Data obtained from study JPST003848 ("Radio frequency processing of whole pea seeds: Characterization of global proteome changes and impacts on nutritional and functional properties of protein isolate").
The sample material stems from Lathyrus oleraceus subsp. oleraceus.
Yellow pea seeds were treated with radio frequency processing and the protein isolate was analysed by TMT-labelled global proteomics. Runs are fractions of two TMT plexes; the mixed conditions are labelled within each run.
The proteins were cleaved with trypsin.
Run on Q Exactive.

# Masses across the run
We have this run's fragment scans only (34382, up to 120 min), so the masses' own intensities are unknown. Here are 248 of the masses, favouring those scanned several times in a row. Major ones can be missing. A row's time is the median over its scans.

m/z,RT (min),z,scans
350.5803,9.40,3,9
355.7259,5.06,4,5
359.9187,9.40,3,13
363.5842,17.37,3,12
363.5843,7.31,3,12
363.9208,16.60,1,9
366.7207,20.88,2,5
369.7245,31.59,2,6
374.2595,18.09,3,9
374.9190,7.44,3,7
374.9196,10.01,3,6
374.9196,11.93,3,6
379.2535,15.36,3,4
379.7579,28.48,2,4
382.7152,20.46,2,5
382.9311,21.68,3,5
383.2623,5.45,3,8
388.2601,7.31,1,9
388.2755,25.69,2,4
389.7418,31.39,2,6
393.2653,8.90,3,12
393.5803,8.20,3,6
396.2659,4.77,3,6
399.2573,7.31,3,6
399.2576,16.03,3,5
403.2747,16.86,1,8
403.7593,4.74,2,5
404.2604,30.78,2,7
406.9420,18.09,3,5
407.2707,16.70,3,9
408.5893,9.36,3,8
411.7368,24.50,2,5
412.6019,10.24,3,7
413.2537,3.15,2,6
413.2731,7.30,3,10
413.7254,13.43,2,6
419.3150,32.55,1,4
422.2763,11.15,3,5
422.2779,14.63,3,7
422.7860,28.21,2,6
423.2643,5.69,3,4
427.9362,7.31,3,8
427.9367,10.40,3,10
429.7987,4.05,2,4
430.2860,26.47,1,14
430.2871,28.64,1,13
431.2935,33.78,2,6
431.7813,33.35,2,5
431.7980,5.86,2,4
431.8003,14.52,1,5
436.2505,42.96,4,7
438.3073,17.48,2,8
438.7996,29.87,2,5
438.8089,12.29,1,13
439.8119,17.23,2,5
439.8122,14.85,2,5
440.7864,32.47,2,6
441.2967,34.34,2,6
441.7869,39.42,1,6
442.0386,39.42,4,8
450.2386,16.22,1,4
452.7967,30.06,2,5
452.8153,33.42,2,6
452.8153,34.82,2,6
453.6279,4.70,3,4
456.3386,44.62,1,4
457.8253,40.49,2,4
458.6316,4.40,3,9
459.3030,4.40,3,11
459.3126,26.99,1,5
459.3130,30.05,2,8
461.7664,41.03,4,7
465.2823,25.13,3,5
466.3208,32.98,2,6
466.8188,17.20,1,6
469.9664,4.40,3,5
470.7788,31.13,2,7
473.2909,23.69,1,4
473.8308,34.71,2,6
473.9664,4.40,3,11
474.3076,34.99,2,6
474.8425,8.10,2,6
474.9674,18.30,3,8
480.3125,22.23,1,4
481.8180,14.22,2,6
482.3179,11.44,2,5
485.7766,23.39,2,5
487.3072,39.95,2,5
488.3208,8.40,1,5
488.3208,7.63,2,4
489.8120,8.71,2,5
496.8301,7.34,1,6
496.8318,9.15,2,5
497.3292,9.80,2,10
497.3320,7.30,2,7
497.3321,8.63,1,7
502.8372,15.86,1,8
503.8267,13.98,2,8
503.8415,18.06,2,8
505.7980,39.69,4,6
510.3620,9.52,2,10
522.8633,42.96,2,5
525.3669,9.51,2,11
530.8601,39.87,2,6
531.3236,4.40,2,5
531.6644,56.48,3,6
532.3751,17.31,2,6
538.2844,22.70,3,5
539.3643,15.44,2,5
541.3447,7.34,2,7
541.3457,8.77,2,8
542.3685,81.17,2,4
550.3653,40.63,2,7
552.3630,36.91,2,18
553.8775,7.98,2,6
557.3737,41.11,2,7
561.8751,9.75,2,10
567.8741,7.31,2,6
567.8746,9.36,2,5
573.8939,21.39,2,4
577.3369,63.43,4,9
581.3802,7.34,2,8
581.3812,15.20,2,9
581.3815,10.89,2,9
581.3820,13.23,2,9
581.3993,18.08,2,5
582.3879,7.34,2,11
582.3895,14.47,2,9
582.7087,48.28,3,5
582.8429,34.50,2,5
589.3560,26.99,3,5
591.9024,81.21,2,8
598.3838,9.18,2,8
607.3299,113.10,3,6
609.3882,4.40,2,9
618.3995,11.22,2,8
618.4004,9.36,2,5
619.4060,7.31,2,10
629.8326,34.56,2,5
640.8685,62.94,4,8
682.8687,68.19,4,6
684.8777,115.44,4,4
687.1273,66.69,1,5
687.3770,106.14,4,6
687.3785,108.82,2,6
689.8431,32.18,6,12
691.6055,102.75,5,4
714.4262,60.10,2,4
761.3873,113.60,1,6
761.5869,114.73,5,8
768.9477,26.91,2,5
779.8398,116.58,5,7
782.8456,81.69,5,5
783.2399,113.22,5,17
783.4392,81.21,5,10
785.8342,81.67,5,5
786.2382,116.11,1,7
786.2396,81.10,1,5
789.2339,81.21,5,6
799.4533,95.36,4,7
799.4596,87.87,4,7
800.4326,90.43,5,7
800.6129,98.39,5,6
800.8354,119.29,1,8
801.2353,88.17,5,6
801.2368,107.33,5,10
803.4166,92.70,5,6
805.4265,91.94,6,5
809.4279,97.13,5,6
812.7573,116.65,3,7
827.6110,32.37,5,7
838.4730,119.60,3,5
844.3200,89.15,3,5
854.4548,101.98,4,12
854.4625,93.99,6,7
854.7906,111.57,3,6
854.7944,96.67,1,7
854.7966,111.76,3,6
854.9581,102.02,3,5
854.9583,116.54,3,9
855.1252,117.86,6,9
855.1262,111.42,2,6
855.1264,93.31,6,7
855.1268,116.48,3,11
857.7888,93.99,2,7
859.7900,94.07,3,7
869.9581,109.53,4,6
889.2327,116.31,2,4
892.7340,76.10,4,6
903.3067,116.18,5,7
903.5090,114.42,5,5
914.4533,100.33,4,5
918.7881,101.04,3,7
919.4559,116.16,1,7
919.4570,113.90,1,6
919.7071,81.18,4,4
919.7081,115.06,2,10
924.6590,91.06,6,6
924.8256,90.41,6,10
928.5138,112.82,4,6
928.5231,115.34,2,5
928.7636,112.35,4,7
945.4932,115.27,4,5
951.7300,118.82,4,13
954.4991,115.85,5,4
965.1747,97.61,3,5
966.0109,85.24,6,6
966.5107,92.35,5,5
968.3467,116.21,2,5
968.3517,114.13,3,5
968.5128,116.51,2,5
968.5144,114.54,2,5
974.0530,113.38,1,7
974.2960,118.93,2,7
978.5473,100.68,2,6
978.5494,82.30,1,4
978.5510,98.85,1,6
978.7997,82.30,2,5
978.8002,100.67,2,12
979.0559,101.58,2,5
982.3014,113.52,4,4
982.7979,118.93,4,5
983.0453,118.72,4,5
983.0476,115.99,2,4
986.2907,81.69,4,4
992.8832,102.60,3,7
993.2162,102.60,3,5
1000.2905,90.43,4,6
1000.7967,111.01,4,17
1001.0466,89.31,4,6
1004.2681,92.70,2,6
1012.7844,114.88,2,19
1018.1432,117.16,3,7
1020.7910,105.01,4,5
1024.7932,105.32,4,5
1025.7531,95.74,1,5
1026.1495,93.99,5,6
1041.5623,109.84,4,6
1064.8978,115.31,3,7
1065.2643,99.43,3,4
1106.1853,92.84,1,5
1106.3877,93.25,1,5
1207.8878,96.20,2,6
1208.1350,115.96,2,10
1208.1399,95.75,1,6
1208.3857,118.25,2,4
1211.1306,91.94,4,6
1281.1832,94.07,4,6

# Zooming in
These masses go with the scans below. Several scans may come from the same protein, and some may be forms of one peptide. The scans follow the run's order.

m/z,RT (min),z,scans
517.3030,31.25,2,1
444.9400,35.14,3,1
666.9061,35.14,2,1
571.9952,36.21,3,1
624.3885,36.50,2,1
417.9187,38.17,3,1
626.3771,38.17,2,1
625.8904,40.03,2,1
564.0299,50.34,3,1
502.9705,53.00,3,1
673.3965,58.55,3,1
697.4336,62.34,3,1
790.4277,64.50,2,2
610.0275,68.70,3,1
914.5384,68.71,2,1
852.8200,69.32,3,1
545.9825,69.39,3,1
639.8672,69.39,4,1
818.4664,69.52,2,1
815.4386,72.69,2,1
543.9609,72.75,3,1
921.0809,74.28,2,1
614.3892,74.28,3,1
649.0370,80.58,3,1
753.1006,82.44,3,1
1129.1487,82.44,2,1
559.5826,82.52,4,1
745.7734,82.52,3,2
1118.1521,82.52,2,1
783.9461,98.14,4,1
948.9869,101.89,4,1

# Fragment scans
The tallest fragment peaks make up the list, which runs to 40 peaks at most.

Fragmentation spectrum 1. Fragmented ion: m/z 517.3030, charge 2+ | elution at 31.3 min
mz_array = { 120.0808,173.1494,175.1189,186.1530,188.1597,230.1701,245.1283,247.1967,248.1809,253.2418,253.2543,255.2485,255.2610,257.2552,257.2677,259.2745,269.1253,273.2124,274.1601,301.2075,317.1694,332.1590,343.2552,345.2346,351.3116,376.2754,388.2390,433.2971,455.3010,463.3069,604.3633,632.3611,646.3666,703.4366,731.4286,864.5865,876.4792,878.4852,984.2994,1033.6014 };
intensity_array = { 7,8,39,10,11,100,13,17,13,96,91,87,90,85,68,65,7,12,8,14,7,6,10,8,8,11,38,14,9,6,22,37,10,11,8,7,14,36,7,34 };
Suggested sequence: [TMT6plex]-ASPFVQR
Est. probability: 90%
Also possible: none found
Peak assignments:
* 175.1189 = y1
* 646.3666 = y5
* 301.2075 = b1
* 388.2390 = b2
* 632.3611 = b4
* 731.4286 = b5
* 273.2124 = a1
* 604.3633 = a4
* 703.4366 = a5
* 1033.6014 = p
* 120.0808 = Imm-F
* 230.1701 = cleaved tag

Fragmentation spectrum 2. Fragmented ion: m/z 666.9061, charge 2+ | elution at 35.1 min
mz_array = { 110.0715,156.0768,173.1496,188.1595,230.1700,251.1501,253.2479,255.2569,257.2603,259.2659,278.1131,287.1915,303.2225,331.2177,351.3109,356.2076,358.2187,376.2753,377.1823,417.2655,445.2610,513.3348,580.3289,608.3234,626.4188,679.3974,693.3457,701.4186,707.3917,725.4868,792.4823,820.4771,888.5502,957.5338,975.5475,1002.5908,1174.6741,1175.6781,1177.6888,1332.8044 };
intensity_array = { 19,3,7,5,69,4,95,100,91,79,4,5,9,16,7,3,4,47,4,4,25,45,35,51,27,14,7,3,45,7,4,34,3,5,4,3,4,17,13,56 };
Suggested sequence: [TMT6plex]-TNYVLHK[TMT6plex]
Est. probability: 99%
Also possible: none found
Peak assignments:
* 376.2753 = y1
* 513.3348 = y2
* 626.4188 = y3
* 725.4868 = y4
* 888.5502 = y5
* 1002.5908 = y6
* 331.2177 = b1
* 445.2610 = b2
* 608.3234 = b3
* 707.3917 = b4
* 820.4771 = b5
* 957.5338 = b6
* 303.2225 = a1
* 417.2655 = a2
* 580.3289 = a3
* 679.3974 = a4
* 792.4823 = a5
* 1332.8044 = p
* 377.1823 = int NYV
* 110.0715 = Imm-H
* 230.1700 = cleaved tag

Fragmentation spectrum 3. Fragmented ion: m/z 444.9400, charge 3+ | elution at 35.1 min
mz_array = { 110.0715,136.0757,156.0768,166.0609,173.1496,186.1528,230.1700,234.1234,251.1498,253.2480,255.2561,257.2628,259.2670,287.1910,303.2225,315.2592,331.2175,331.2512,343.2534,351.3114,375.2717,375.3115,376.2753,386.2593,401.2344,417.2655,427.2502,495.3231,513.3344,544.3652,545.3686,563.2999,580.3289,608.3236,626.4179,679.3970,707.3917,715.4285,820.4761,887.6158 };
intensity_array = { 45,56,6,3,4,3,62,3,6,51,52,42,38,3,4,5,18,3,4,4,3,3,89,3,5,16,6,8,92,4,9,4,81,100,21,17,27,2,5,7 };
Same neutral mass as scan 2, at another charge and at about the same time. Shared peaks include that scan's b1, b3, b4, b5, y1, y2 and y3.
Suggested sequence: [TMT6plex]-TNYVLHK[TMT6plex]
Est. probability: 98%
Also possible: none found
Peak assignments:
* 376.2753 = y1
* 513.3344 = y2
* 626.4179 = y3
* 331.2175 = b1
* 608.3236 = b3
* 707.3917 = b4
* 820.4761 = b5
* 495.3231 = y2-H2O
* 427.2502 = b2-H2O
* 303.2225 = a1
* 417.2655 = a2
* 580.3289 = a3
* 679.3970 = a4
* 251.1498 = int LH
* 110.0715 = Imm-H
* 136.0757 = Imm-Y
* 230.1700 = cleaved tag

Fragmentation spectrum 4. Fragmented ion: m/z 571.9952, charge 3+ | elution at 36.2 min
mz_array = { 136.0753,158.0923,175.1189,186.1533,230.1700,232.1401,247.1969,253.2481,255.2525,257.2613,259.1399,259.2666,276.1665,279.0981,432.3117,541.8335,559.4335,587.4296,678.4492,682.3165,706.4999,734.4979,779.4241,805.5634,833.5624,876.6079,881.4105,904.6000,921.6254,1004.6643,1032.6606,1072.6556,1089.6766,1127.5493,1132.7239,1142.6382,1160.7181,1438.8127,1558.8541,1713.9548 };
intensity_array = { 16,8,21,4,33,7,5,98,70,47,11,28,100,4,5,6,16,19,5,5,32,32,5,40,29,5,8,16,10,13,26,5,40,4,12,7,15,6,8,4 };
Suggested sequence: [TMT6plex]-K[TMT6plex]FVAQGAYDTR
Est. probability: 99%
Also possible: none found
Peak assignments:
* 175.1189 = y1
* 276.1665 = y2
* 682.3165 = y6
* 881.4105 = y8
* 1127.5493 = y10
* 587.4296 = b1
* 734.4979 = b2
* 833.5624 = b3
* 904.6000 = b4
* 1032.6606 = b5
* 1089.6766 = b6
* 1160.7181 = b7
* 1438.8127 = b9
* 158.0923 = y1-NH3
* 259.1399 = y2-NH3
* 1072.6556 = b6-NH3
* 559.4335 = a1
* 706.4999 = a2
* 805.5634 = a3
* 876.6079 = a4
* 1004.6643 = a5
* 1132.7239 = a7
* 279.0981 = int YD
* 136.0753 = Imm-Y
* 230.1700 = cleaved tag

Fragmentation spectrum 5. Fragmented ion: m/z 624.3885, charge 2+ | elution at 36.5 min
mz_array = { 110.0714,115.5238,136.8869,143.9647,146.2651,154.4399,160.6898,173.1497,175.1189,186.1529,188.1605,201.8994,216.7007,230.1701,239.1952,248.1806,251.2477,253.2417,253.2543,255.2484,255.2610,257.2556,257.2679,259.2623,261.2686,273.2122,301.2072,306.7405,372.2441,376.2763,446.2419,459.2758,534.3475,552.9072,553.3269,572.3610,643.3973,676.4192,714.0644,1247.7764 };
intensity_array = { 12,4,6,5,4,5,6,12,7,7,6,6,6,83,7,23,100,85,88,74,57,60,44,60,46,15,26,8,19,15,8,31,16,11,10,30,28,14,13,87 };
Suggested sequence: [TMT6plex]-AASLAAASK[TMT6plex]
Est. probability: 90%
Also possible: none found
Peak assignments:
* 376.2763 = y1
* 534.3475 = y3
* 676.4192 = y5
* 301.2072 = b1
* 372.2441 = b2
* 459.2758 = b3
* 572.3610 = b4
* 643.3973 = b5
* 273.2122 = a1
* 1247.7764 = p
* 230.1701 = cleaved tag

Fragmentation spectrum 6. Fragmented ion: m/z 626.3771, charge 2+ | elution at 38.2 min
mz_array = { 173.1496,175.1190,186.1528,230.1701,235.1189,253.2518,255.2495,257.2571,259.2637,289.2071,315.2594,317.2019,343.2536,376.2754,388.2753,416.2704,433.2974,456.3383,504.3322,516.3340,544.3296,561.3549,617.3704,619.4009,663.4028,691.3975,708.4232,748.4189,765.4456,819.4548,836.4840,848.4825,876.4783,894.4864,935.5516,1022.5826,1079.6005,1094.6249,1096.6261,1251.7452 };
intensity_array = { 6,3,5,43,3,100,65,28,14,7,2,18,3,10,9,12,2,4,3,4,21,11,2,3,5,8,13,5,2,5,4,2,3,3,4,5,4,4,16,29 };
Suggested sequence: [TMT6plex]-SVQFGQK[TMT6plex]
Est. probability: 99%
Also possible: none found
Peak assignments:
* 376.2754 = y1
* 504.3322 = y2
* 561.3549 = y3
* 708.4232 = y4
* 836.4840 = y5
* 935.5516 = y6
* 317.2019 = b1
* 416.2704 = b2
* 544.3296 = b3
* 691.3975 = b4
* 748.4189 = b5
* 876.4783 = b6
* 819.4548 = y5-NH3
* 289.2071 = a1
* 388.2753 = a2
* 516.3340 = a3
* 663.4028 = a4
* 848.4825 = a6
* 617.3704 = p-H2O++
* 1251.7452 = p
* 230.1701 = cleaved tag

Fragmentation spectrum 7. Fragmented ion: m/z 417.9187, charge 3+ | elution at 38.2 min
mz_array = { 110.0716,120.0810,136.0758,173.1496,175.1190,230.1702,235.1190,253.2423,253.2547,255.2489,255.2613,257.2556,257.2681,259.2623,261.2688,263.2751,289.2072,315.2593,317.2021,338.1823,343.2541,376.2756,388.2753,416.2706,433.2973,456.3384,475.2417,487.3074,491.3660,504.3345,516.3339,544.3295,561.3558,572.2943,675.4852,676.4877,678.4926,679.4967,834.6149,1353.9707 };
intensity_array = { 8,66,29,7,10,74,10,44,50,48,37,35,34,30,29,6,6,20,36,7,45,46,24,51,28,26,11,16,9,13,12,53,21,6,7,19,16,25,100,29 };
Same neutral mass as scan 6, at another charge and at about the same time. Shared peaks include that scan's b1, b2, b3, y1, y2 and y3.
Suggested sequence: [TMT6plex]-SVQFGQK[TMT6plex]
Est. probability: 99%
Also possible: none found
Peak assignments:
* 376.2756 = y1
* 504.3345 = y2
* 561.3558 = y3
* 317.2021 = b1
* 416.2706 = b2
* 544.3295 = b3
* 487.3074 = y2-NH3
* 289.2072 = a1
* 388.2753 = a2
* 516.3339 = a3
* 120.0810 = Imm-F
* 230.1702 = cleaved tag

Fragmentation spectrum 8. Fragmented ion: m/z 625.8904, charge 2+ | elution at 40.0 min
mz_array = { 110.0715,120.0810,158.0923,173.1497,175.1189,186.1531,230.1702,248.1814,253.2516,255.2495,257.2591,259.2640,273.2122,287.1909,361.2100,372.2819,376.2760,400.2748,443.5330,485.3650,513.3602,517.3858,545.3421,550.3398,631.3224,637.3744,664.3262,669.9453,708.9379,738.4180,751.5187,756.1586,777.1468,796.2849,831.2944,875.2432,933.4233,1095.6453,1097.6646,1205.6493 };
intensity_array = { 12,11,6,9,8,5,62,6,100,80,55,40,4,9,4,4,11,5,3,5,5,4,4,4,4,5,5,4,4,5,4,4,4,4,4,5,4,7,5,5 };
Suggested sequence: [TMT6plex]-GLLTSSSK[TMT6plex]
Est. probability: 90%
Also possible: none found
Peak assignments:
* 376.2760 = y1
* 550.3398 = y3
* 637.3744 = y4
* 738.4180 = y5
* 287.1909 = b1
* 400.2748 = b2
* 513.3602 = b3
* 372.2819 = a2
* 485.3650 = a3
* 230.1702 = cleaved tag

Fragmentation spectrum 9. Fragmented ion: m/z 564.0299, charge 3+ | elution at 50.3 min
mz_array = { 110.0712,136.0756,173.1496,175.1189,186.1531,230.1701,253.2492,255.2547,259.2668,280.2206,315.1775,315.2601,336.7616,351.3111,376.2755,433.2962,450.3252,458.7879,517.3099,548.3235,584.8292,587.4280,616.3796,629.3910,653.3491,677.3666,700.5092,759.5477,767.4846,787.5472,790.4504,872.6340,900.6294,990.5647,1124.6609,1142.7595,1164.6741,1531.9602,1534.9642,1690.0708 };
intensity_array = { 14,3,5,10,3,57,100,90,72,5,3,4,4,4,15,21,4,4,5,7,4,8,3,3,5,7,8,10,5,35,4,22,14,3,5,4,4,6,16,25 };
Suggested sequence: [TMT6plex]-K[TMT6plex]LSILEDGK[TMT6plex]
Est. probability: 99%
Also possible: none found
Peak assignments:
* 376.2755 = y1
* 433.2962 = y2
* 548.3235 = y3
* 677.3666 = y4
* 790.4504 = y5
* 990.5647 = y7
* 587.4280 = b1
* 700.5092 = b2
* 787.5472 = b3
* 900.6294 = b4
* 1142.7595 = b6
* 629.3910 = b7++
* 759.5477 = a3
* 872.6340 = a4
* 1690.0708 = p
* 230.1701 = cleaved tag

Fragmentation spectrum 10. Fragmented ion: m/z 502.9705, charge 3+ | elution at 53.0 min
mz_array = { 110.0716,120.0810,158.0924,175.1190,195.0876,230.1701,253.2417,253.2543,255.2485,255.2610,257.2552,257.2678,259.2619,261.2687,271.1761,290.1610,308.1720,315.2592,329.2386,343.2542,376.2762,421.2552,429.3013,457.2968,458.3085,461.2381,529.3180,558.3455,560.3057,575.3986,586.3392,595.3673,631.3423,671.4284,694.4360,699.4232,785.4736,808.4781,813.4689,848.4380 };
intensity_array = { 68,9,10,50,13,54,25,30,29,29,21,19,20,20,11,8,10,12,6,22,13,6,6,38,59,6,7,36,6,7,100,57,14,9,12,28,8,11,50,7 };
Suggested sequence: [TMT6plex]-INELNVHGLLR
Est. probability: 99%
Also possible: none found
Peak assignments:
* 175.1190 = y1
* 458.3085 = y4
* 595.3673 = y5
* 694.4360 = y6
* 808.4781 = y7
* 343.2542 = b1
* 457.2968 = b2
* 586.3392 = b3
* 699.4232 = b4
* 813.4689 = b5
* 158.0924 = y1-NH3
* 271.1761 = y2-NH3
* 315.2592 = a1
* 429.3013 = a2
* 558.3455 = a3
* 671.4284 = a4
* 785.4736 = a5
* 195.0876 = int HG
* 308.1720 = int HGL
* 421.2552 = int HGLL
* 110.0716 = Imm-H
* 230.1701 = cleaved tag

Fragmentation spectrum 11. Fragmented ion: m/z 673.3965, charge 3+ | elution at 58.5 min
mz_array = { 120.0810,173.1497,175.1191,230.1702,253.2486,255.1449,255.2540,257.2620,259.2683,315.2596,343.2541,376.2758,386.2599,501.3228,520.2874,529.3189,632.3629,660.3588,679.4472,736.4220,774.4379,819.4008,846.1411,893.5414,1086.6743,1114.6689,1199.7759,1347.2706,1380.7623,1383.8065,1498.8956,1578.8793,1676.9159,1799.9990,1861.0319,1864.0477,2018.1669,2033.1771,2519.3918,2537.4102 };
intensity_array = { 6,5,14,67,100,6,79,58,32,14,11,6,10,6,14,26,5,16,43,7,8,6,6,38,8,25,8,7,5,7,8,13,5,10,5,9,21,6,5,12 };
Suggested sequence: [TMT6plex]-ISVEALK[TMT6plex]PSDTFPR
Est. probability: 70%
Also possible: none found
Peak assignments:
* 175.1191 = y1
* 520.2874 = y4
* 819.4008 = y7
* 343.2541 = b1
* 1199.7759 = b7
* 1498.8956 = b10
* 255.1449 = y2-NH3
* 315.2596 = a1
* 2018.1669 = p
* 120.0810 = Imm-F
* 230.1702 = cleaved tag

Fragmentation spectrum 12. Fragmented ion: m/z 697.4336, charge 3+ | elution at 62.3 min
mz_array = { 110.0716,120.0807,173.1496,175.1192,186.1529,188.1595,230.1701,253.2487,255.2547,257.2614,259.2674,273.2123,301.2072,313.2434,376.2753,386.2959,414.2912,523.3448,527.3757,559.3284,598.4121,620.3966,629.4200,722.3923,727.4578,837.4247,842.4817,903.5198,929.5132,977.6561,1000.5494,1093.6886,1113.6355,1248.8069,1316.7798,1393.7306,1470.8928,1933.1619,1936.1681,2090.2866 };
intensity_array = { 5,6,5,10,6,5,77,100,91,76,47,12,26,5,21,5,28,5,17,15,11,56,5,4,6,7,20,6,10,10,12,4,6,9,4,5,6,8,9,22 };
Suggested sequence: [TMT6plex]-ALLAEDSALK[TMT6plex]PFK[TMT6plex]
Est. probability: 99%
Also possible: none found
Peak assignments:
* 376.2753 = y1
* 523.3448 = y2
* 620.3966 = y3
* 977.6561 = y4
* 1248.8069 = y7
* 301.2072 = b1
* 414.2912 = b2
* 527.3757 = b3
* 598.4121 = b4
* 727.4578 = b5
* 842.4817 = b6
* 929.5132 = b7
* 1000.5494 = b8
* 1113.6355 = b9
* 1470.8928 = b10
* 273.2123 = a1
* 386.2959 = a2
* 2090.2866 = p
* 629.4200 = int SALK[TMT6plex]
* 120.0807 = Imm-F
* 230.1701 = cleaved tag

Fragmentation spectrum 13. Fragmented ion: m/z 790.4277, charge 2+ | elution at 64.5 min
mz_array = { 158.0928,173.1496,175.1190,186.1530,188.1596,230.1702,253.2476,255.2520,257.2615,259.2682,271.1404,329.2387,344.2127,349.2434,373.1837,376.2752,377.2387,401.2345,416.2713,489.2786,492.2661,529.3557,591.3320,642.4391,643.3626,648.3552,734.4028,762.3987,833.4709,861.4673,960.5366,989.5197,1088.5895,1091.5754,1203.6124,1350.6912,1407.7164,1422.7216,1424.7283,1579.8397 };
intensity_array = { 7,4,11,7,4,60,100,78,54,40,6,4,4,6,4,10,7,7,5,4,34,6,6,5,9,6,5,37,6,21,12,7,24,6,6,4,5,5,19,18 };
Suggested sequence: [TMT6plex]-FDVGNVVMVTGGR
Est. probability: 99%
Also possible: none found
Peak assignments:
* 175.1190 = y1
* 489.2786 = y5
* 989.5197 = y10
* 1088.5895 = y11
* 1203.6124 = y12
* 377.2387 = b1
* 492.2661 = b2
* 591.3320 = b3
* 648.3552 = b4
* 762.3987 = b5
* 861.4673 = b6
* 960.5366 = b7
* 1091.5754 = b8
* 158.0928 = y1-NH3
* 373.1837 = y4-NH3
* 349.2434 = a1
* 734.4028 = a5
* 833.4709 = a6
* 1579.8397 = p
* 271.1404 = int VGN
* 230.1702 = cleaved tag

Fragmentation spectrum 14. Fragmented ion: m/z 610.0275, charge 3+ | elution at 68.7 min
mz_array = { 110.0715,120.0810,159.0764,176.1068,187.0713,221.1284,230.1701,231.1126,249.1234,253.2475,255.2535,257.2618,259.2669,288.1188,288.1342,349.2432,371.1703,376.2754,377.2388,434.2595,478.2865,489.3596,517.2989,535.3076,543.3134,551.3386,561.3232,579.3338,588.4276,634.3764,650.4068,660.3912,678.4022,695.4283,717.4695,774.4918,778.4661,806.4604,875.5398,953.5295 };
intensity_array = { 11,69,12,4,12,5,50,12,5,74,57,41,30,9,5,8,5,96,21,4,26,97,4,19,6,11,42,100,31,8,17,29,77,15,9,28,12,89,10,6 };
Suggested sequence: [TMT6plex]-FTTVQFTGEVLK[TMT6plex]
Est. probability: 99%
Also possible: none found
Peak assignments:
* 376.2754 = y1
* 489.3596 = y2
* 588.4276 = y3
* 717.4695 = y4
* 774.4918 = y5
* 875.5398 = y6
* 377.2388 = b1
* 478.2865 = b2
* 579.3338 = b3
* 678.4022 = b4
* 806.4604 = b5
* 953.5295 = b6
* 561.3232 = b3-H2O
* 660.3912 = b4-H2O
* 349.2432 = a1
* 551.3386 = a3
* 650.4068 = a4
* 778.4661 = a5
* 159.0764 = int TG
* 187.0713 = int GE
* 221.1284 = int FT-CO
* 231.1126 = int FT-H2O
* 249.1234 = int FT
* 288.1188 = int TGE
* 120.0810 = Imm-F
* 230.1701 = cleaved tag

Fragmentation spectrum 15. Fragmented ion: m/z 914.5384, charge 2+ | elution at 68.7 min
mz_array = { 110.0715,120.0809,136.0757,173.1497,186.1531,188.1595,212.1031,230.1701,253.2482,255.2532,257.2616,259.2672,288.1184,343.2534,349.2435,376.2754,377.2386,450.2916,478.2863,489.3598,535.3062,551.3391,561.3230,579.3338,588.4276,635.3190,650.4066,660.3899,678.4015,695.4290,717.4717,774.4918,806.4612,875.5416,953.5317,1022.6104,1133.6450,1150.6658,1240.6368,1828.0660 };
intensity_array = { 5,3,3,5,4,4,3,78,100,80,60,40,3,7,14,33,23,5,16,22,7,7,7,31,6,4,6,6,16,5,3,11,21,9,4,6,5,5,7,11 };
Same neutral mass as scan 14, at another charge and at about the same time. Recurring here: that scan's b5, b6, y1, y2, y3, y4, y5 and y6.
Suggested sequence: [TMT6plex]-FTTVQFTGEVLK[TMT6plex]
Est. probability: 99%
Also possible: none found
Peak assignments:
* 376.2754 = y1
* 489.3598 = y2
* 588.4276 = y3
* 717.4717 = y4
* 774.4918 = y5
* 875.5416 = y6
* 1022.6104 = y7
* 1150.6658 = y8
* 377.2386 = b1
* 478.2863 = b2
* 579.3338 = b3
* 678.4015 = b4
* 806.4612 = b5
* 953.5317 = b6
* 1240.6368 = b9
* 1133.6450 = y8-NH3
* 561.3230 = b3-H2O
* 660.3899 = b4-H2O
* 349.2435 = a1
* 450.2916 = a2
* 551.3391 = a3
* 650.4066 = a4
* 1828.0660 = p
* 288.1184 = int TGE
* 120.0809 = Imm-F
* 230.1701 = cleaved tag

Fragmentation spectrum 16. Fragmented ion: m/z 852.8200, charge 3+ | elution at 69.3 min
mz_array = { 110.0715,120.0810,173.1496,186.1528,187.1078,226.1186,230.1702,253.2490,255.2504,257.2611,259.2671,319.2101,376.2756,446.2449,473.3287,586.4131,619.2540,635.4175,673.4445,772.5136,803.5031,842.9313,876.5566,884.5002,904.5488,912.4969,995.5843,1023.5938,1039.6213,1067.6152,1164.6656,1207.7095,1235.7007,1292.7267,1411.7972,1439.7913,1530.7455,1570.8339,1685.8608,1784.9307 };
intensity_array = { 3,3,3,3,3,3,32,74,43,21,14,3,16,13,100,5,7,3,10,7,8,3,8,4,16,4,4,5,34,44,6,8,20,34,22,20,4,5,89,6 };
Suggested sequence: [TMT6plex]-TDK[TMT6plex]TYPAGFMDVVSIPK[TMT6plex]
Est. probability: 99%
Also possible: none found
Peak assignments:
* 376.2756 = y1
* 473.3287 = y2
* 586.4131 = y3
* 673.4445 = y4
* 772.5136 = y5
* 446.2449 = b2
* 803.5031 = b3
* 904.5488 = b4
* 1067.6152 = b5
* 1164.6656 = b6
* 1235.7007 = b7
* 1292.7267 = b8
* 1439.7913 = b9
* 1570.8339 = b10
* 1685.8608 = b11
* 1784.9307 = b12
* 876.5566 = a4
* 1039.6213 = a5
* 1207.7095 = a7
* 1411.7972 = a9
* 187.1078 = int VS
* 226.1186 = int PAG
* 619.2540 = int PAGFMD
* 120.0810 = Imm-F
* 230.1702 = cleaved tag

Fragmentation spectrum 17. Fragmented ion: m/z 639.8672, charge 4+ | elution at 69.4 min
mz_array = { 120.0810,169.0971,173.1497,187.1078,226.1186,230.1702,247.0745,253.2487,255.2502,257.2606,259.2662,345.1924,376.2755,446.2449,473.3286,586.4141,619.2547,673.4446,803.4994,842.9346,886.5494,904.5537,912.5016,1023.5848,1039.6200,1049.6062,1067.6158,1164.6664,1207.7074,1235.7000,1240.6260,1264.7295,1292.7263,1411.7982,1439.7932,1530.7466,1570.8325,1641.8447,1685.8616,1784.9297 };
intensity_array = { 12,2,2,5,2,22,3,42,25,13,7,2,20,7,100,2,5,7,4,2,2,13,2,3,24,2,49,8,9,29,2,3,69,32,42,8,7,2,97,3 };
The same neutral mass as scan 16, at another charge and at about the same time. The peaks in common include scan 16's b9, b10, b11, b12, y1, y2, y3 and y4.
Suggested sequence: [TMT6plex]-TDK[TMT6plex]TYPAGFMDVVSIPK[TMT6plex]
Est. probability: 99%
Also possible: none found
Peak assignments:
* 376.2755 = y1
* 473.3286 = y2
* 586.4141 = y3
* 673.4446 = y4
* 446.2449 = b2
* 803.4994 = b3
* 904.5537 = b4
* 1067.6158 = b5
* 1164.6664 = b6
* 1235.7000 = b7
* 1292.7263 = b8
* 1439.7932 = b9
* 1570.8325 = b10
* 1685.8616 = b11
* 1784.9297 = b12
* 1049.6062 = b5-H2O
* 1039.6200 = a5
* 1207.7074 = a7
* 1264.7295 = a8
* 1411.7982 = a9
* 169.0971 = int PA
* 187.1078 = int VS
* 226.1186 = int PAG
* 247.0745 = int MD
* 619.2547 = int PAGFMD
* 120.0810 = Imm-F
* 230.1702 = cleaved tag

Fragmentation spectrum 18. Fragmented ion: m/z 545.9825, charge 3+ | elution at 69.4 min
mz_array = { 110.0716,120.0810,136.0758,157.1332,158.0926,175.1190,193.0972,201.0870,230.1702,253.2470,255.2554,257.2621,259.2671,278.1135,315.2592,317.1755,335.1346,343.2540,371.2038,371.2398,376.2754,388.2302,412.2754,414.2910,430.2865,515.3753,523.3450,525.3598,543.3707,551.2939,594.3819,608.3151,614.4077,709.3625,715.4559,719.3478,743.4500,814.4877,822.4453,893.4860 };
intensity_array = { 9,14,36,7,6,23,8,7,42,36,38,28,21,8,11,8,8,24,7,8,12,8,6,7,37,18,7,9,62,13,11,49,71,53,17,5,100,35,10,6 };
Suggested sequence: [TMT6plex]-ISLAEALTGYNVR
Est. probability: 99%
Also possible: none found
Peak assignments:
* 175.1190 = y1
* 388.2302 = y3
* 551.2939 = y4
* 608.3151 = y5
* 709.3625 = y6
* 822.4453 = y7
* 893.4860 = y8
* 343.2540 = b1
* 430.2865 = b2
* 543.3707 = b3
* 614.4077 = b4
* 743.4500 = b5
* 814.4877 = b6
* 158.0926 = y1-NH3
* 371.2038 = y3-NH3
* 412.2754 = b2-H2O
* 525.3598 = b3-H2O
* 315.2592 = a1
* 515.3753 = a3
* 715.4559 = a5
* 201.0870 = int AE
* 278.1135 = int YN
* 335.1346 = int GYN
* 136.0758 = Imm-Y
* 230.1702 = cleaved tag

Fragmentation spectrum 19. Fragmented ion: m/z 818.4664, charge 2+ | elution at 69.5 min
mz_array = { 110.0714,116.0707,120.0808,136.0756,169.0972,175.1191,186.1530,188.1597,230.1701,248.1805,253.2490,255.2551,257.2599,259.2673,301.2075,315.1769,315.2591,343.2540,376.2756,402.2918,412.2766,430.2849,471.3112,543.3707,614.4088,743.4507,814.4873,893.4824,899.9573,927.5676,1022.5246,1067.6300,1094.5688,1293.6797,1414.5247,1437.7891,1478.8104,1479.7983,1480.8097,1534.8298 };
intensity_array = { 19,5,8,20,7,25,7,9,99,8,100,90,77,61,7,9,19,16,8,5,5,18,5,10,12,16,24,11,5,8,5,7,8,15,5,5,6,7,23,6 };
The same neutral mass as scan 18, at another charge and at about the same time. Recurring here: that scan's b1, b2, b3, b4, b5, b6, y1 and y8.
Suggested sequence: [TMT6plex]-ISLAEALTGYNVR
Est. probability: 99%
Also possible: none found
Peak assignments:
* 175.1191 = y1
* 893.4824 = y8
* 1022.5246 = y9
* 1293.6797 = y12
* 343.2540 = b1
* 430.2849 = b2
* 543.3707 = b3
* 614.4088 = b4
* 743.4507 = b5
* 814.4873 = b6
* 927.5676 = b7
* 412.2766 = b2-H2O
* 1067.6300 = b9-H2O
* 315.2591 = a1
* 402.2918 = a2
* 136.0756 = Imm-Y
* 230.1701 = cleaved tag

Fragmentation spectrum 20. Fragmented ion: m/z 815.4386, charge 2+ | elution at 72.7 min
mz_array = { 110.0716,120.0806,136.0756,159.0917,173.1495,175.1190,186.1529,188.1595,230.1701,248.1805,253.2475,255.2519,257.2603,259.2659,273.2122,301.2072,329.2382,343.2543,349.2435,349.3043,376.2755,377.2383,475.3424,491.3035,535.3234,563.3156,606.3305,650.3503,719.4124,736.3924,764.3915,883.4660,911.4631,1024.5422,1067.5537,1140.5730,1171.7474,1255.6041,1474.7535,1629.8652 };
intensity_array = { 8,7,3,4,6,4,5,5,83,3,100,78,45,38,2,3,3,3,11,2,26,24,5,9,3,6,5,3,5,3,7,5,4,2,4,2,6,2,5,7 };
Suggested sequence: [TMT6plex]-FWSNFIDDK[TMT6plex]
Est. probability: 99%
Also possible: none found
Peak assignments:
* 376.2755 = y1
* 491.3035 = y2
* 606.3305 = y3
* 719.4124 = y4
* 1067.5537 = y7
* 377.2383 = b1
* 563.3156 = b2
* 650.3503 = b3
* 764.3915 = b4
* 911.4631 = b5
* 1024.5422 = b6
* 349.2435 = a1
* 535.3234 = a2
* 736.3924 = a4
* 883.4660 = a5
* 1629.8652 = p
* 120.0806 = Imm-F
* 159.0917 = Imm-W
* 230.1701 = cleaved tag

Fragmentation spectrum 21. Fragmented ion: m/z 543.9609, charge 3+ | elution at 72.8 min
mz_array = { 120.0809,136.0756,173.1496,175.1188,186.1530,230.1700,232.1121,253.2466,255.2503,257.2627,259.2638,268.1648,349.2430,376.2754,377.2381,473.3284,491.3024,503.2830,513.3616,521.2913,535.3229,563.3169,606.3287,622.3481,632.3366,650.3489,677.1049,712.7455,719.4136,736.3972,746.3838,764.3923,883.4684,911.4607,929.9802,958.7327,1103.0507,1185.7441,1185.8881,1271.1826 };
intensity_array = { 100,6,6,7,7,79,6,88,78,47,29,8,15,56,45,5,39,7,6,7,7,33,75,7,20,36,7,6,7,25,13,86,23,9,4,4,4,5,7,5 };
The same neutral mass as scan 20, at another charge and at about the same time. Recurring here: that scan's b2, b3, b4, b5, y1, y2, y3 and y4.
Suggested sequence: [TMT6plex]-FWSNFIDDK[TMT6plex]
Est. probability: 99%
Also possible: none found
Peak assignments:
* 376.2754 = y1
* 491.3024 = y2
* 606.3287 = y3
* 719.4136 = y4
* 377.2381 = b1
* 563.3169 = b2
* 650.3489 = b3
* 764.3923 = b4
* 911.4607 = b5
* 632.3366 = b3-H2O
* 746.3838 = b4-H2O
* 349.2430 = a1
* 535.3229 = a2
* 622.3481 = a3
* 736.3972 = a4
* 883.4684 = a5
* 120.0809 = Imm-F
* 230.1700 = cleaved tag

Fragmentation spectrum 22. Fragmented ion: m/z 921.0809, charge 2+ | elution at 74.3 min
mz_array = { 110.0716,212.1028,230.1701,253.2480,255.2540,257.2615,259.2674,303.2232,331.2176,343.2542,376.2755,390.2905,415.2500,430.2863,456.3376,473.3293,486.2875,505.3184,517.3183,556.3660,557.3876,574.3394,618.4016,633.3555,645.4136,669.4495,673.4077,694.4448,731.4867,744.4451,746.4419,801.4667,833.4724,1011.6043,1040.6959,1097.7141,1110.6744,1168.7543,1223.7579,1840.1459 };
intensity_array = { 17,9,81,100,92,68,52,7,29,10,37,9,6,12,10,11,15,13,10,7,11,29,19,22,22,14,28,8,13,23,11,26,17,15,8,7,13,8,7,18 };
Suggested sequence: [TMT6plex]-TVSGVAGPLVILEK[TMT6plex]
Est. probability: 99%
Also possible: none found
Peak assignments:
* 376.2755 = y1
* 505.3184 = y2
* 618.4016 = y3
* 731.4867 = y4
* 1040.6959 = y7
* 1097.7141 = y8
* 1168.7543 = y9
* 331.2176 = b1
* 430.2863 = b2
* 517.3183 = b3
* 574.3394 = b4
* 673.4077 = b5
* 744.4451 = b6
* 801.4667 = b7
* 1011.6043 = b9
* 1110.6744 = b10
* 1223.7579 = b11
* 303.2232 = a1
* 645.4136 = a5
* 230.1701 = cleaved tag

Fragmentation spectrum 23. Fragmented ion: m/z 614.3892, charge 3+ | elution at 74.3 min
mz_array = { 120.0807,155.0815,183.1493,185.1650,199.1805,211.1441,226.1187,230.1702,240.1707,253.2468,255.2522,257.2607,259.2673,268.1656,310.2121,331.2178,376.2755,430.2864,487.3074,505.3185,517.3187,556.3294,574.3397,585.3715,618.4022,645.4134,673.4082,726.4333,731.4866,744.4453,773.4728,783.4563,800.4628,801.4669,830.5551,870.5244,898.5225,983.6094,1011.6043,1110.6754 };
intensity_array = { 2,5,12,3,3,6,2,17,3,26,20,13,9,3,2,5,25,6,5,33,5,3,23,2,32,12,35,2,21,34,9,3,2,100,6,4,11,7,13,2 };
Same neutral mass as scan 22, at another charge and at about the same time. Shared peaks include that scan's b6, b7, b9, b10, y1, y2, y3 and y4.
Suggested sequence: [TMT6plex]-TVSGVAGPLVILEK[TMT6plex]
Est. probability: 99%
Also possible: none found
Peak assignments:
* 376.2755 = y1
* 505.3185 = y2
* 618.4022 = y3
* 731.4866 = y4
* 830.5551 = y5
* 331.2178 = b1
* 430.2864 = b2
* 517.3187 = b3
* 574.3397 = b4
* 673.4082 = b5
* 744.4453 = b6
* 801.4669 = b7
* 898.5225 = b8
* 1011.6043 = b9
* 1110.6754 = b10
* 487.3074 = y2-H2O
* 556.3294 = b4-H2O
* 726.4333 = b6-H2O
* 783.4563 = b7-H2O
* 645.4134 = a5
* 773.4728 = a7
* 870.5244 = a8
* 983.6094 = a9
* 155.0815 = int GP
* 183.1493 = int PL-CO
* 211.1441 = int PL
* 226.1187 = int AGP
* 268.1656 = int GPL
* 310.2121 = int PLV
* 230.1702 = cleaved tag

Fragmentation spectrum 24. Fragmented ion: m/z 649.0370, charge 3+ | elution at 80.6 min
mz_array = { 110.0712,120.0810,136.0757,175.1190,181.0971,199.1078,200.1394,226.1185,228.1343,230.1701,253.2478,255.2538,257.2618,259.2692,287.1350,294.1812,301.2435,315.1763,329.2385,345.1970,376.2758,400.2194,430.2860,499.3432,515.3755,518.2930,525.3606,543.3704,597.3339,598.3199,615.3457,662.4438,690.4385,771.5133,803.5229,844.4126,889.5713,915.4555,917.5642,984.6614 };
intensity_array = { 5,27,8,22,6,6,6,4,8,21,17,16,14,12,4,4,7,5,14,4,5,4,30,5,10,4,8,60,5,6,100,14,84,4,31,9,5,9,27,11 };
Suggested sequence: [TMT6plex]-VTLFLNLANDPTIER
Est. probability: 99%
Also possible: none found
Peak assignments:
* 175.1190 = y1
* 518.2930 = y4
* 615.3457 = y5
* 844.4126 = y7
* 915.4555 = y8
* 329.2385 = b1
* 430.2860 = b2
* 543.3704 = b3
* 690.4385 = b4
* 803.5229 = b5
* 917.5642 = b6
* 287.1350 = y2-NH3
* 400.2194 = y3-NH3
* 597.3339 = y5-H2O
* 598.3199 = y5-NH3
* 525.3606 = b3-H2O
* 301.2435 = a1
* 515.3755 = a3
* 662.4438 = a4
* 889.5713 = a6
* 181.0971 = int PT-H2O
* 199.1078 = int PT
* 200.1394 = int LN-CO
* 228.1343 = int LN
* 120.0810 = Imm-F
* 230.1701 = cleaved tag

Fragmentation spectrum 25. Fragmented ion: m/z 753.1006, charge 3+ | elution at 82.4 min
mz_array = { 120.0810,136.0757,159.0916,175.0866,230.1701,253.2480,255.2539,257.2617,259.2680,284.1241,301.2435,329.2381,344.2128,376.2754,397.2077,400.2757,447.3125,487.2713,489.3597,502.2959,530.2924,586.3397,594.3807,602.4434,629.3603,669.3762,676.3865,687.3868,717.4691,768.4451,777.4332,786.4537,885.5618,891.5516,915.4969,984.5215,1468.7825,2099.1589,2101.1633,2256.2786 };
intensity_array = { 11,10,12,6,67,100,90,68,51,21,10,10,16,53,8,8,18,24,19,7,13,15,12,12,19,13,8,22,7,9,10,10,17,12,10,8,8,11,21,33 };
Suggested sequence: [TMT6plex]-VAFETIILAGSDGGSIVK[TMT6plex] plus a sodium ion in place of a proton (+21.982 Da), site not determined
Est. probability: 40%
Also possible: none found
Peak assignments:
* 376.2754 = y1
* 329.2381 = b1
* 400.2757 = b2
* 676.3865 = b4
* 777.4332 = b5
* 1468.7825 = b12
* 301.2435 = a1
* 120.0810 = Imm-F
* 230.1701 = cleaved tag

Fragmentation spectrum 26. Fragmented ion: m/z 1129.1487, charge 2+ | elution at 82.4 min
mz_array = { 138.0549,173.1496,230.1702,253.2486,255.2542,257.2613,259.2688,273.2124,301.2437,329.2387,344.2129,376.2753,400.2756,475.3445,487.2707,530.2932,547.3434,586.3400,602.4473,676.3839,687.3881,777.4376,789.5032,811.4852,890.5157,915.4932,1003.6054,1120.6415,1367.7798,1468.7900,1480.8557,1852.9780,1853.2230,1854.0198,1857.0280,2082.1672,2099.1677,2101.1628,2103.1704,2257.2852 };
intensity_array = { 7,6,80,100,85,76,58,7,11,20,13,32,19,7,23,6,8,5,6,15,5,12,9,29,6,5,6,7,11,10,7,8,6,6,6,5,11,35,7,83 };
Suggested sequence: [TMT6plex]-VAFETIILAGSDGGSIVK[TMT6plex] with a sodium ion in place of a proton (+21.982 Da); the site is not settled
Est. probability: 90%
Also possible: none found
Peak assignments:
* 376.2753 = y1
* 475.3445 = y2
* 789.5032 = y6
* 1367.7798 = y12
* 1480.8557 = y13
* 329.2387 = b1
* 400.2756 = b2
* 547.3434 = b3
* 676.3839 = b4
* 777.4376 = b5
* 890.5157 = b6
* 1003.6054 = b7
* 1468.7900 = b12
* 301.2437 = a1
* 1120.6415 = p-NH3++
* 2257.2852 = p
* 230.1702 = cleaved tag

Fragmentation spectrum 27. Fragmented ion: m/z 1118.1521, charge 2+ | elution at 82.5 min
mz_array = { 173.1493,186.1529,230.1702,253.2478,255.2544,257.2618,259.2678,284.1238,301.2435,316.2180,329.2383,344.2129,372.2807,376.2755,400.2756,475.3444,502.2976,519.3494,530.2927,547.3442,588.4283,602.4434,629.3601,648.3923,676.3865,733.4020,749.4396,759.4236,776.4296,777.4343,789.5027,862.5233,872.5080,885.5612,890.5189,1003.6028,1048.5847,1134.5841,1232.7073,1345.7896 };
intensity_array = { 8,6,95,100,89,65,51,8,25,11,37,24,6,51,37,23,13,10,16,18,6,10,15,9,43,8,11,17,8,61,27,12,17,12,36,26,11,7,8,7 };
Compared with scan 26, this peptide measures about 21.99 Da lighter. Shared peaks include that scan's b3, b4, b5, b6, b7, y1, y2 and y6. Shifted by that mass: that scan's y12 to 1345.7896.
Suggested sequence: [TMT6plex]-VAFETIILAGSDGGSIVK[TMT6plex]
Est. probability: 99%
Also possible: none found
Peak assignments:
* 376.2755 = y1
* 475.3444 = y2
* 588.4283 = y3
* 789.5027 = y6
* 1048.5847 = y9
* 1232.7073 = y11
* 1345.7896 = y12
* 329.2383 = b1
* 400.2756 = b2
* 547.3442 = b3
* 676.3865 = b4
* 777.4343 = b5
* 890.5189 = b6
* 1003.6028 = b7
* 759.4236 = b5-H2O
* 872.5080 = b6-H2O
* 301.2435 = a1
* 372.2807 = a2
* 519.3494 = a3
* 648.3923 = a4
* 749.4396 = a5
* 862.5233 = a6
* 230.1702 = cleaved tag

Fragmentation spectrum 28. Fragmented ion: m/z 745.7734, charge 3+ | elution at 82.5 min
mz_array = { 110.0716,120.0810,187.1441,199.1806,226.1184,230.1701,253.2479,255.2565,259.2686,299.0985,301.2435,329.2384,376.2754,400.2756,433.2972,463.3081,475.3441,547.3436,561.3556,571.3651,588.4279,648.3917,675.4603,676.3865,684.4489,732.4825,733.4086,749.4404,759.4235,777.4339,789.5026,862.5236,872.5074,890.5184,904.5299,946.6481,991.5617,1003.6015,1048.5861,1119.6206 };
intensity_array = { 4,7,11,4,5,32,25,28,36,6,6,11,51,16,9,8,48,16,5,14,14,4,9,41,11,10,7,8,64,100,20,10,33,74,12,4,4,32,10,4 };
The same neutral mass as scan 27, in a different charge state and at about the same time. The peaks in common include that scan's b5, b6, b7, y1, y2, y3, y6 and y9.
Suggested sequence: [TMT6plex]-VAFETIILAGSDGGSIVK[TMT6plex]
Est. probability: 99%
Also possible: none found
Peak assignments:
* 376.2754 = y1
* 475.3441 = y2
* 588.4279 = y3
* 675.4603 = y4
* 732.4825 = y5
* 789.5026 = y6
* 904.5299 = y7
* 991.5617 = y8
* 1048.5861 = y9
* 1119.6206 = y10
* 329.2384 = b1
* 400.2756 = b2
* 547.3436 = b3
* 676.3865 = b4
* 777.4339 = b5
* 890.5184 = b6
* 1003.6015 = b7
* 759.4235 = b5-H2O
* 872.5074 = b6-H2O
* 301.2435 = a1
* 648.3917 = a4
* 749.4404 = a5
* 862.5236 = a6
* 120.0810 = Imm-F
* 230.1701 = cleaved tag

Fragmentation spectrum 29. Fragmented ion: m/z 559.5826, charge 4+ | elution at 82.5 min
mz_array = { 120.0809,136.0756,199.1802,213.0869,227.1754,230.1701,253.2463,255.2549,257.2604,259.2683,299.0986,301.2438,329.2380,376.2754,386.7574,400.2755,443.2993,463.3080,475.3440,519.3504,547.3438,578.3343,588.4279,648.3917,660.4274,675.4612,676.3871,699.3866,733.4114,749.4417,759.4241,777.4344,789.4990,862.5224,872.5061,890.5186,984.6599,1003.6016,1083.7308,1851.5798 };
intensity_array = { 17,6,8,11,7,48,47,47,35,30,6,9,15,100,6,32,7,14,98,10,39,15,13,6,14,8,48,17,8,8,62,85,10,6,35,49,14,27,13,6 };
Same neutral mass as scan 28, at another charge and at about the same time. The peaks in common include scan 28's b5, b6, b7, y1, y2, y3, y4 and y6.
Suggested sequence: [TMT6plex]-VAFETIILAGSDGGSIVK[TMT6plex]
Est. probability: 99%
Also possible: none found
Peak assignments:
* 376.2754 = y1
* 475.3440 = y2
* 588.4279 = y3
* 675.4612 = y4
* 789.4990 = y6
* 329.2380 = b1
* 400.2755 = b2
* 547.3438 = b3
* 676.3871 = b4
* 777.4344 = b5
* 890.5186 = b6
* 1003.6016 = b7
* 759.4241 = b5-H2O
* 872.5061 = b6-H2O
* 301.2438 = a1
* 519.3504 = a3
* 648.3917 = a4
* 749.4417 = a5
* 862.5224 = a6
* 199.1802 = int II-CO
* 227.1754 = int II
* 120.0809 = Imm-F
* 230.1701 = cleaved tag

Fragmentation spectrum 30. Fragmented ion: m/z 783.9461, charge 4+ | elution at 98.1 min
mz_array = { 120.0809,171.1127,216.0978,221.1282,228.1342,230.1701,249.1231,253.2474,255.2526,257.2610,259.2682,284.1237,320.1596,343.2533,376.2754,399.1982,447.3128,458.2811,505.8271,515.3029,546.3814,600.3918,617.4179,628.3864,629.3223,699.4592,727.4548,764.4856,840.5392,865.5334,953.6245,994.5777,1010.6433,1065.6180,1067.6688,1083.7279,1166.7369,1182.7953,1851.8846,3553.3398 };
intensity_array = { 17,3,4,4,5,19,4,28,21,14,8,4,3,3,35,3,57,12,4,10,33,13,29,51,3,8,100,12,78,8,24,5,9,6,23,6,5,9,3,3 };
Suggested sequence: [TMT6plex]-LDGLVIIGGVTSNTDAAQLAETFAVAK[TMT6plex]
Est. probability: 99%
Also possible: none found
Peak assignments:
* 376.2754 = y1
* 447.3128 = y2
* 546.3814 = y3
* 617.4179 = y4
* 764.4856 = y5
* 865.5334 = y6
* 994.5777 = y7
* 1065.6180 = y8
* 343.2533 = b1
* 458.2811 = b2
* 515.3029 = b3
* 628.3864 = b4
* 727.4548 = b5
* 840.5392 = b6
* 953.6245 = b7
* 1010.6433 = b8
* 1067.6688 = b9
* 1166.7369 = b10
* 600.3918 = y4-NH3
* 699.4592 = a5
* 171.1127 = int GL
* 216.0978 = int NT
* 221.1282 = int TF-CO
* 228.1342 = int IGG
* 249.1231 = int TF
* 320.1596 = int TFA
* 120.0809 = Imm-F
* 230.1701 = cleaved tag

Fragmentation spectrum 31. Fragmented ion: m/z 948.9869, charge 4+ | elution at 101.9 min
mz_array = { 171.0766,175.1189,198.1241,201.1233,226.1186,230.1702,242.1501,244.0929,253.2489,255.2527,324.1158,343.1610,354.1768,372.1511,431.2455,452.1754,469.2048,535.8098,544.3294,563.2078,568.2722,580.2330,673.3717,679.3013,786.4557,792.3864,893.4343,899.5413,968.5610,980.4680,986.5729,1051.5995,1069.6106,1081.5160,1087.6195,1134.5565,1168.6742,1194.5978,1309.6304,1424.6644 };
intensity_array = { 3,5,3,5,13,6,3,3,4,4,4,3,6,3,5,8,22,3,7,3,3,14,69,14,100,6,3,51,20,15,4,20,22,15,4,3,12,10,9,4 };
Suggested sequence: [+229.1629]-NSIELLSTVLSSSPQQDVLQDDLTSTLVQQC[+45.9877]R
Est. probability: 90%
Also possible: none found
Peak assignments:
* 175.1189 = y1
* 324.1158 = y2
* 452.1754 = y3
* 580.2330 = y4
* 679.3013 = y5
* 792.3864 = y6
* 893.4343 = y7
* 980.4680 = y8
* 1081.5160 = y9
* 1194.5978 = y10
* 1309.6304 = y11
* 1424.6644 = y12
* 431.2455 = b2
* 544.3294 = b3
* 673.3717 = b4
* 786.4557 = b5
* 899.5413 = b6
* 986.5729 = b7
* 1087.6195 = b8
* 563.2078 = y4-NH3
* 968.5610 = b7-H2O
* 1069.6106 = b8-H2O
* 1168.6742 = b9-H2O
* 198.1241 = int PQ-CO
* 201.1233 = int SI
* 226.1186 = int PQ
* 242.1501 = int LQ
* 244.0929 = int QD
* 343.1610 = int QDV
* 354.1768 = int PQQ
* 372.1511 = int QQD
* 469.2048 = int PQQD
* 568.2722 = int PQQDV
* 230.1702 = cleaved tag

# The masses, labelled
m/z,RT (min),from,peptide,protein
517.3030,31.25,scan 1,[TMT6plex]-ASPFVQR,glutathione transferase (A0A9D4VYB3)
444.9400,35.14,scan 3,[TMT6plex]-TNYVLHK[TMT6plex],ABA-responsive protein ABR17 (Q06931)
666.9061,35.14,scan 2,[TMT6plex]-TNYVLHK[TMT6plex],ABA-responsive protein ABR17 (Q06931)
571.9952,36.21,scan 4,[TMT6plex]-K[TMT6plex]FVAQGAYDTR,Vacuolar proton pump subunit B (A0A9D4WFA1)
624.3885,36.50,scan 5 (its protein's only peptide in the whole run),[TMT6plex]-AASLAAASK[TMT6plex],glutathione transferase (A0A9D4Y3Q4) (rests on one peptide)
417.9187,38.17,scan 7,[TMT6plex]-SVQFGQK[TMT6plex],40S ribosomal protein S4 (A0A9D4VXD6)
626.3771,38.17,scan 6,[TMT6plex]-SVQFGQK[TMT6plex],40S ribosomal protein S4 (A0A9D4VXD6)
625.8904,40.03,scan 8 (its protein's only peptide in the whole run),[TMT6plex]-GLLTSSSK[TMT6plex],EXPERA domain-containing protein (A0A9D4VTJ6) (rests on one peptide)
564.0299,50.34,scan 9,[TMT6plex]-K[TMT6plex]LSILEDGK[TMT6plex],ABA-responsive protein ABR17 (Q06931)
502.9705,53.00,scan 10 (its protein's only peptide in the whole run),[TMT6plex]-INELNVHGLLR,4a-hydroxytetrahydrobiopterin dehydratase (A0A9D4YIG6) (rests on one peptide)
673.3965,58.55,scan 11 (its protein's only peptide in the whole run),[TMT6plex]-ISVEALK[TMT6plex]PSDTFPR (uncertain),"GDCSP, if the peptide is right (rests on one peptide)"
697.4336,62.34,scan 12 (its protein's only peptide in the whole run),[TMT6plex]-ALLAEDSALK[TMT6plex]PFK[TMT6plex],Uncharacterized protein (A0A9D4VVM5) (rests on one peptide)
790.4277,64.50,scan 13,[TMT6plex]-FDVGNVVMVTGGR,40S ribosomal protein S4 (A0A9D4VXD6)
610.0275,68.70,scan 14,[TMT6plex]-FTTVQFTGEVLK[TMT6plex],Vacuolar proton pump subunit B (A0A9D4WFA1)
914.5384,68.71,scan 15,[TMT6plex]-FTTVQFTGEVLK[TMT6plex],Vacuolar proton pump subunit B (A0A9D4WFA1)
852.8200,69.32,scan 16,[TMT6plex]-TDK[TMT6plex]TYPAGFMDVVSIPK[TMT6plex],40S ribosomal protein S4 (A0A9D4VXD6)
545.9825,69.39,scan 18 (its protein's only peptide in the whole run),[TMT6plex]-ISLAEALTGYNVR,J domain-containing protein (A0A9D5BQF5) (rests on one peptide)
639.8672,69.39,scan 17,[TMT6plex]-TDK[TMT6plex]TYPAGFMDVVSIPK[TMT6plex],40S ribosomal protein S4 (A0A9D4VXD6)
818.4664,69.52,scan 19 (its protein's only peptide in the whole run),[TMT6plex]-ISLAEALTGYNVR,J domain-containing protein (A0A9D5BQF5) (rests on one peptide)
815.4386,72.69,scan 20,[TMT6plex]-FWSNFIDDK[TMT6plex],glutathione transferase (A0A9D4VYB3)
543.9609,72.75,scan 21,[TMT6plex]-FWSNFIDDK[TMT6plex],glutathione transferase (A0A9D4VYB3)
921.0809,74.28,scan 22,[TMT6plex]-TVSGVAGPLVILEK[TMT6plex],Vacuolar proton pump subunit B (A0A9D4WFA1)
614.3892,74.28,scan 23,[TMT6plex]-TVSGVAGPLVILEK[TMT6plex],Vacuolar proton pump subunit B (A0A9D4WFA1)
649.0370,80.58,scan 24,[TMT6plex]-VTLFLNLANDPTIER,Vacuolar proton pump subunit B (A0A9D4WFA1)
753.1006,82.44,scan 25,"[TMT6plex]-VAFETIILAGSDGGSIVK[TMT6plex] plus a sodium ion in place of a proton (+21.982 Da), site not determined (only a guess)","ABA-responsive protein ABR17 (Q06931), if the peptide is right"
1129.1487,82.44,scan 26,"[TMT6plex]-VAFETIILAGSDGGSIVK[TMT6plex], carrying a sodium ion in place of a proton (+21.982 Da) at an undetermined site",ABA-responsive protein ABR17 (Q06931)
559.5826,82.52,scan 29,[TMT6plex]-VAFETIILAGSDGGSIVK[TMT6plex],ABA-responsive protein ABR17 (Q06931)
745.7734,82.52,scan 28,[TMT6plex]-VAFETIILAGSDGGSIVK[TMT6plex],ABA-responsive protein ABR17 (Q06931)
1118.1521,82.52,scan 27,[TMT6plex]-VAFETIILAGSDGGSIVK[TMT6plex],ABA-responsive protein ABR17 (Q06931)
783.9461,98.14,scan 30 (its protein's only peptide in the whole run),[TMT6plex]-LDGLVIIGGVTSNTDAAQLAETFAVAK[TMT6plex],PFP-ALPHA (rests on one peptide)
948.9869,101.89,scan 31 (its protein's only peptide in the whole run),[+229.1629]-NSIELLSTVLSSSPQQDVLQDDLTSTLVQQC[+45.9877]R,TOM1-like protein 2 (A0A9D4YIG7) (rests on one peptide)

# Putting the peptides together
- Scans 1, 20 and 21: 2 peptides of glutathione transferase (KIW84_076607, A0A9D4VYB3). These scans cover residues 17-23 and 101-109 of its 226 residues.
- Scans 2, 3, 9, 26, 27, 28 and 29: 3 peptides of ABA-responsive protein ABR17 (Q06931). These scans cover residues 55-70 and 98-115 of its 157 residues. Scan 25 may belong here too.
- Scans 4, 14, 15, 22, 23 and 24: 4 peptides of Vacuolar proton pump subunit B (KIW84_066255, A0A9D4WFA1). These scans cover residues 55-68, 115-126, 268-282 and 472-482 of its 521 residues.
- Scans 6, 7, 13, 16 and 17: 3 peptides of 40S ribosomal protein S4 (KIW84_076768, A0A9D4VXD6). These scans cover residues 103-119, 153-159 and 200-212 of its 289 residues.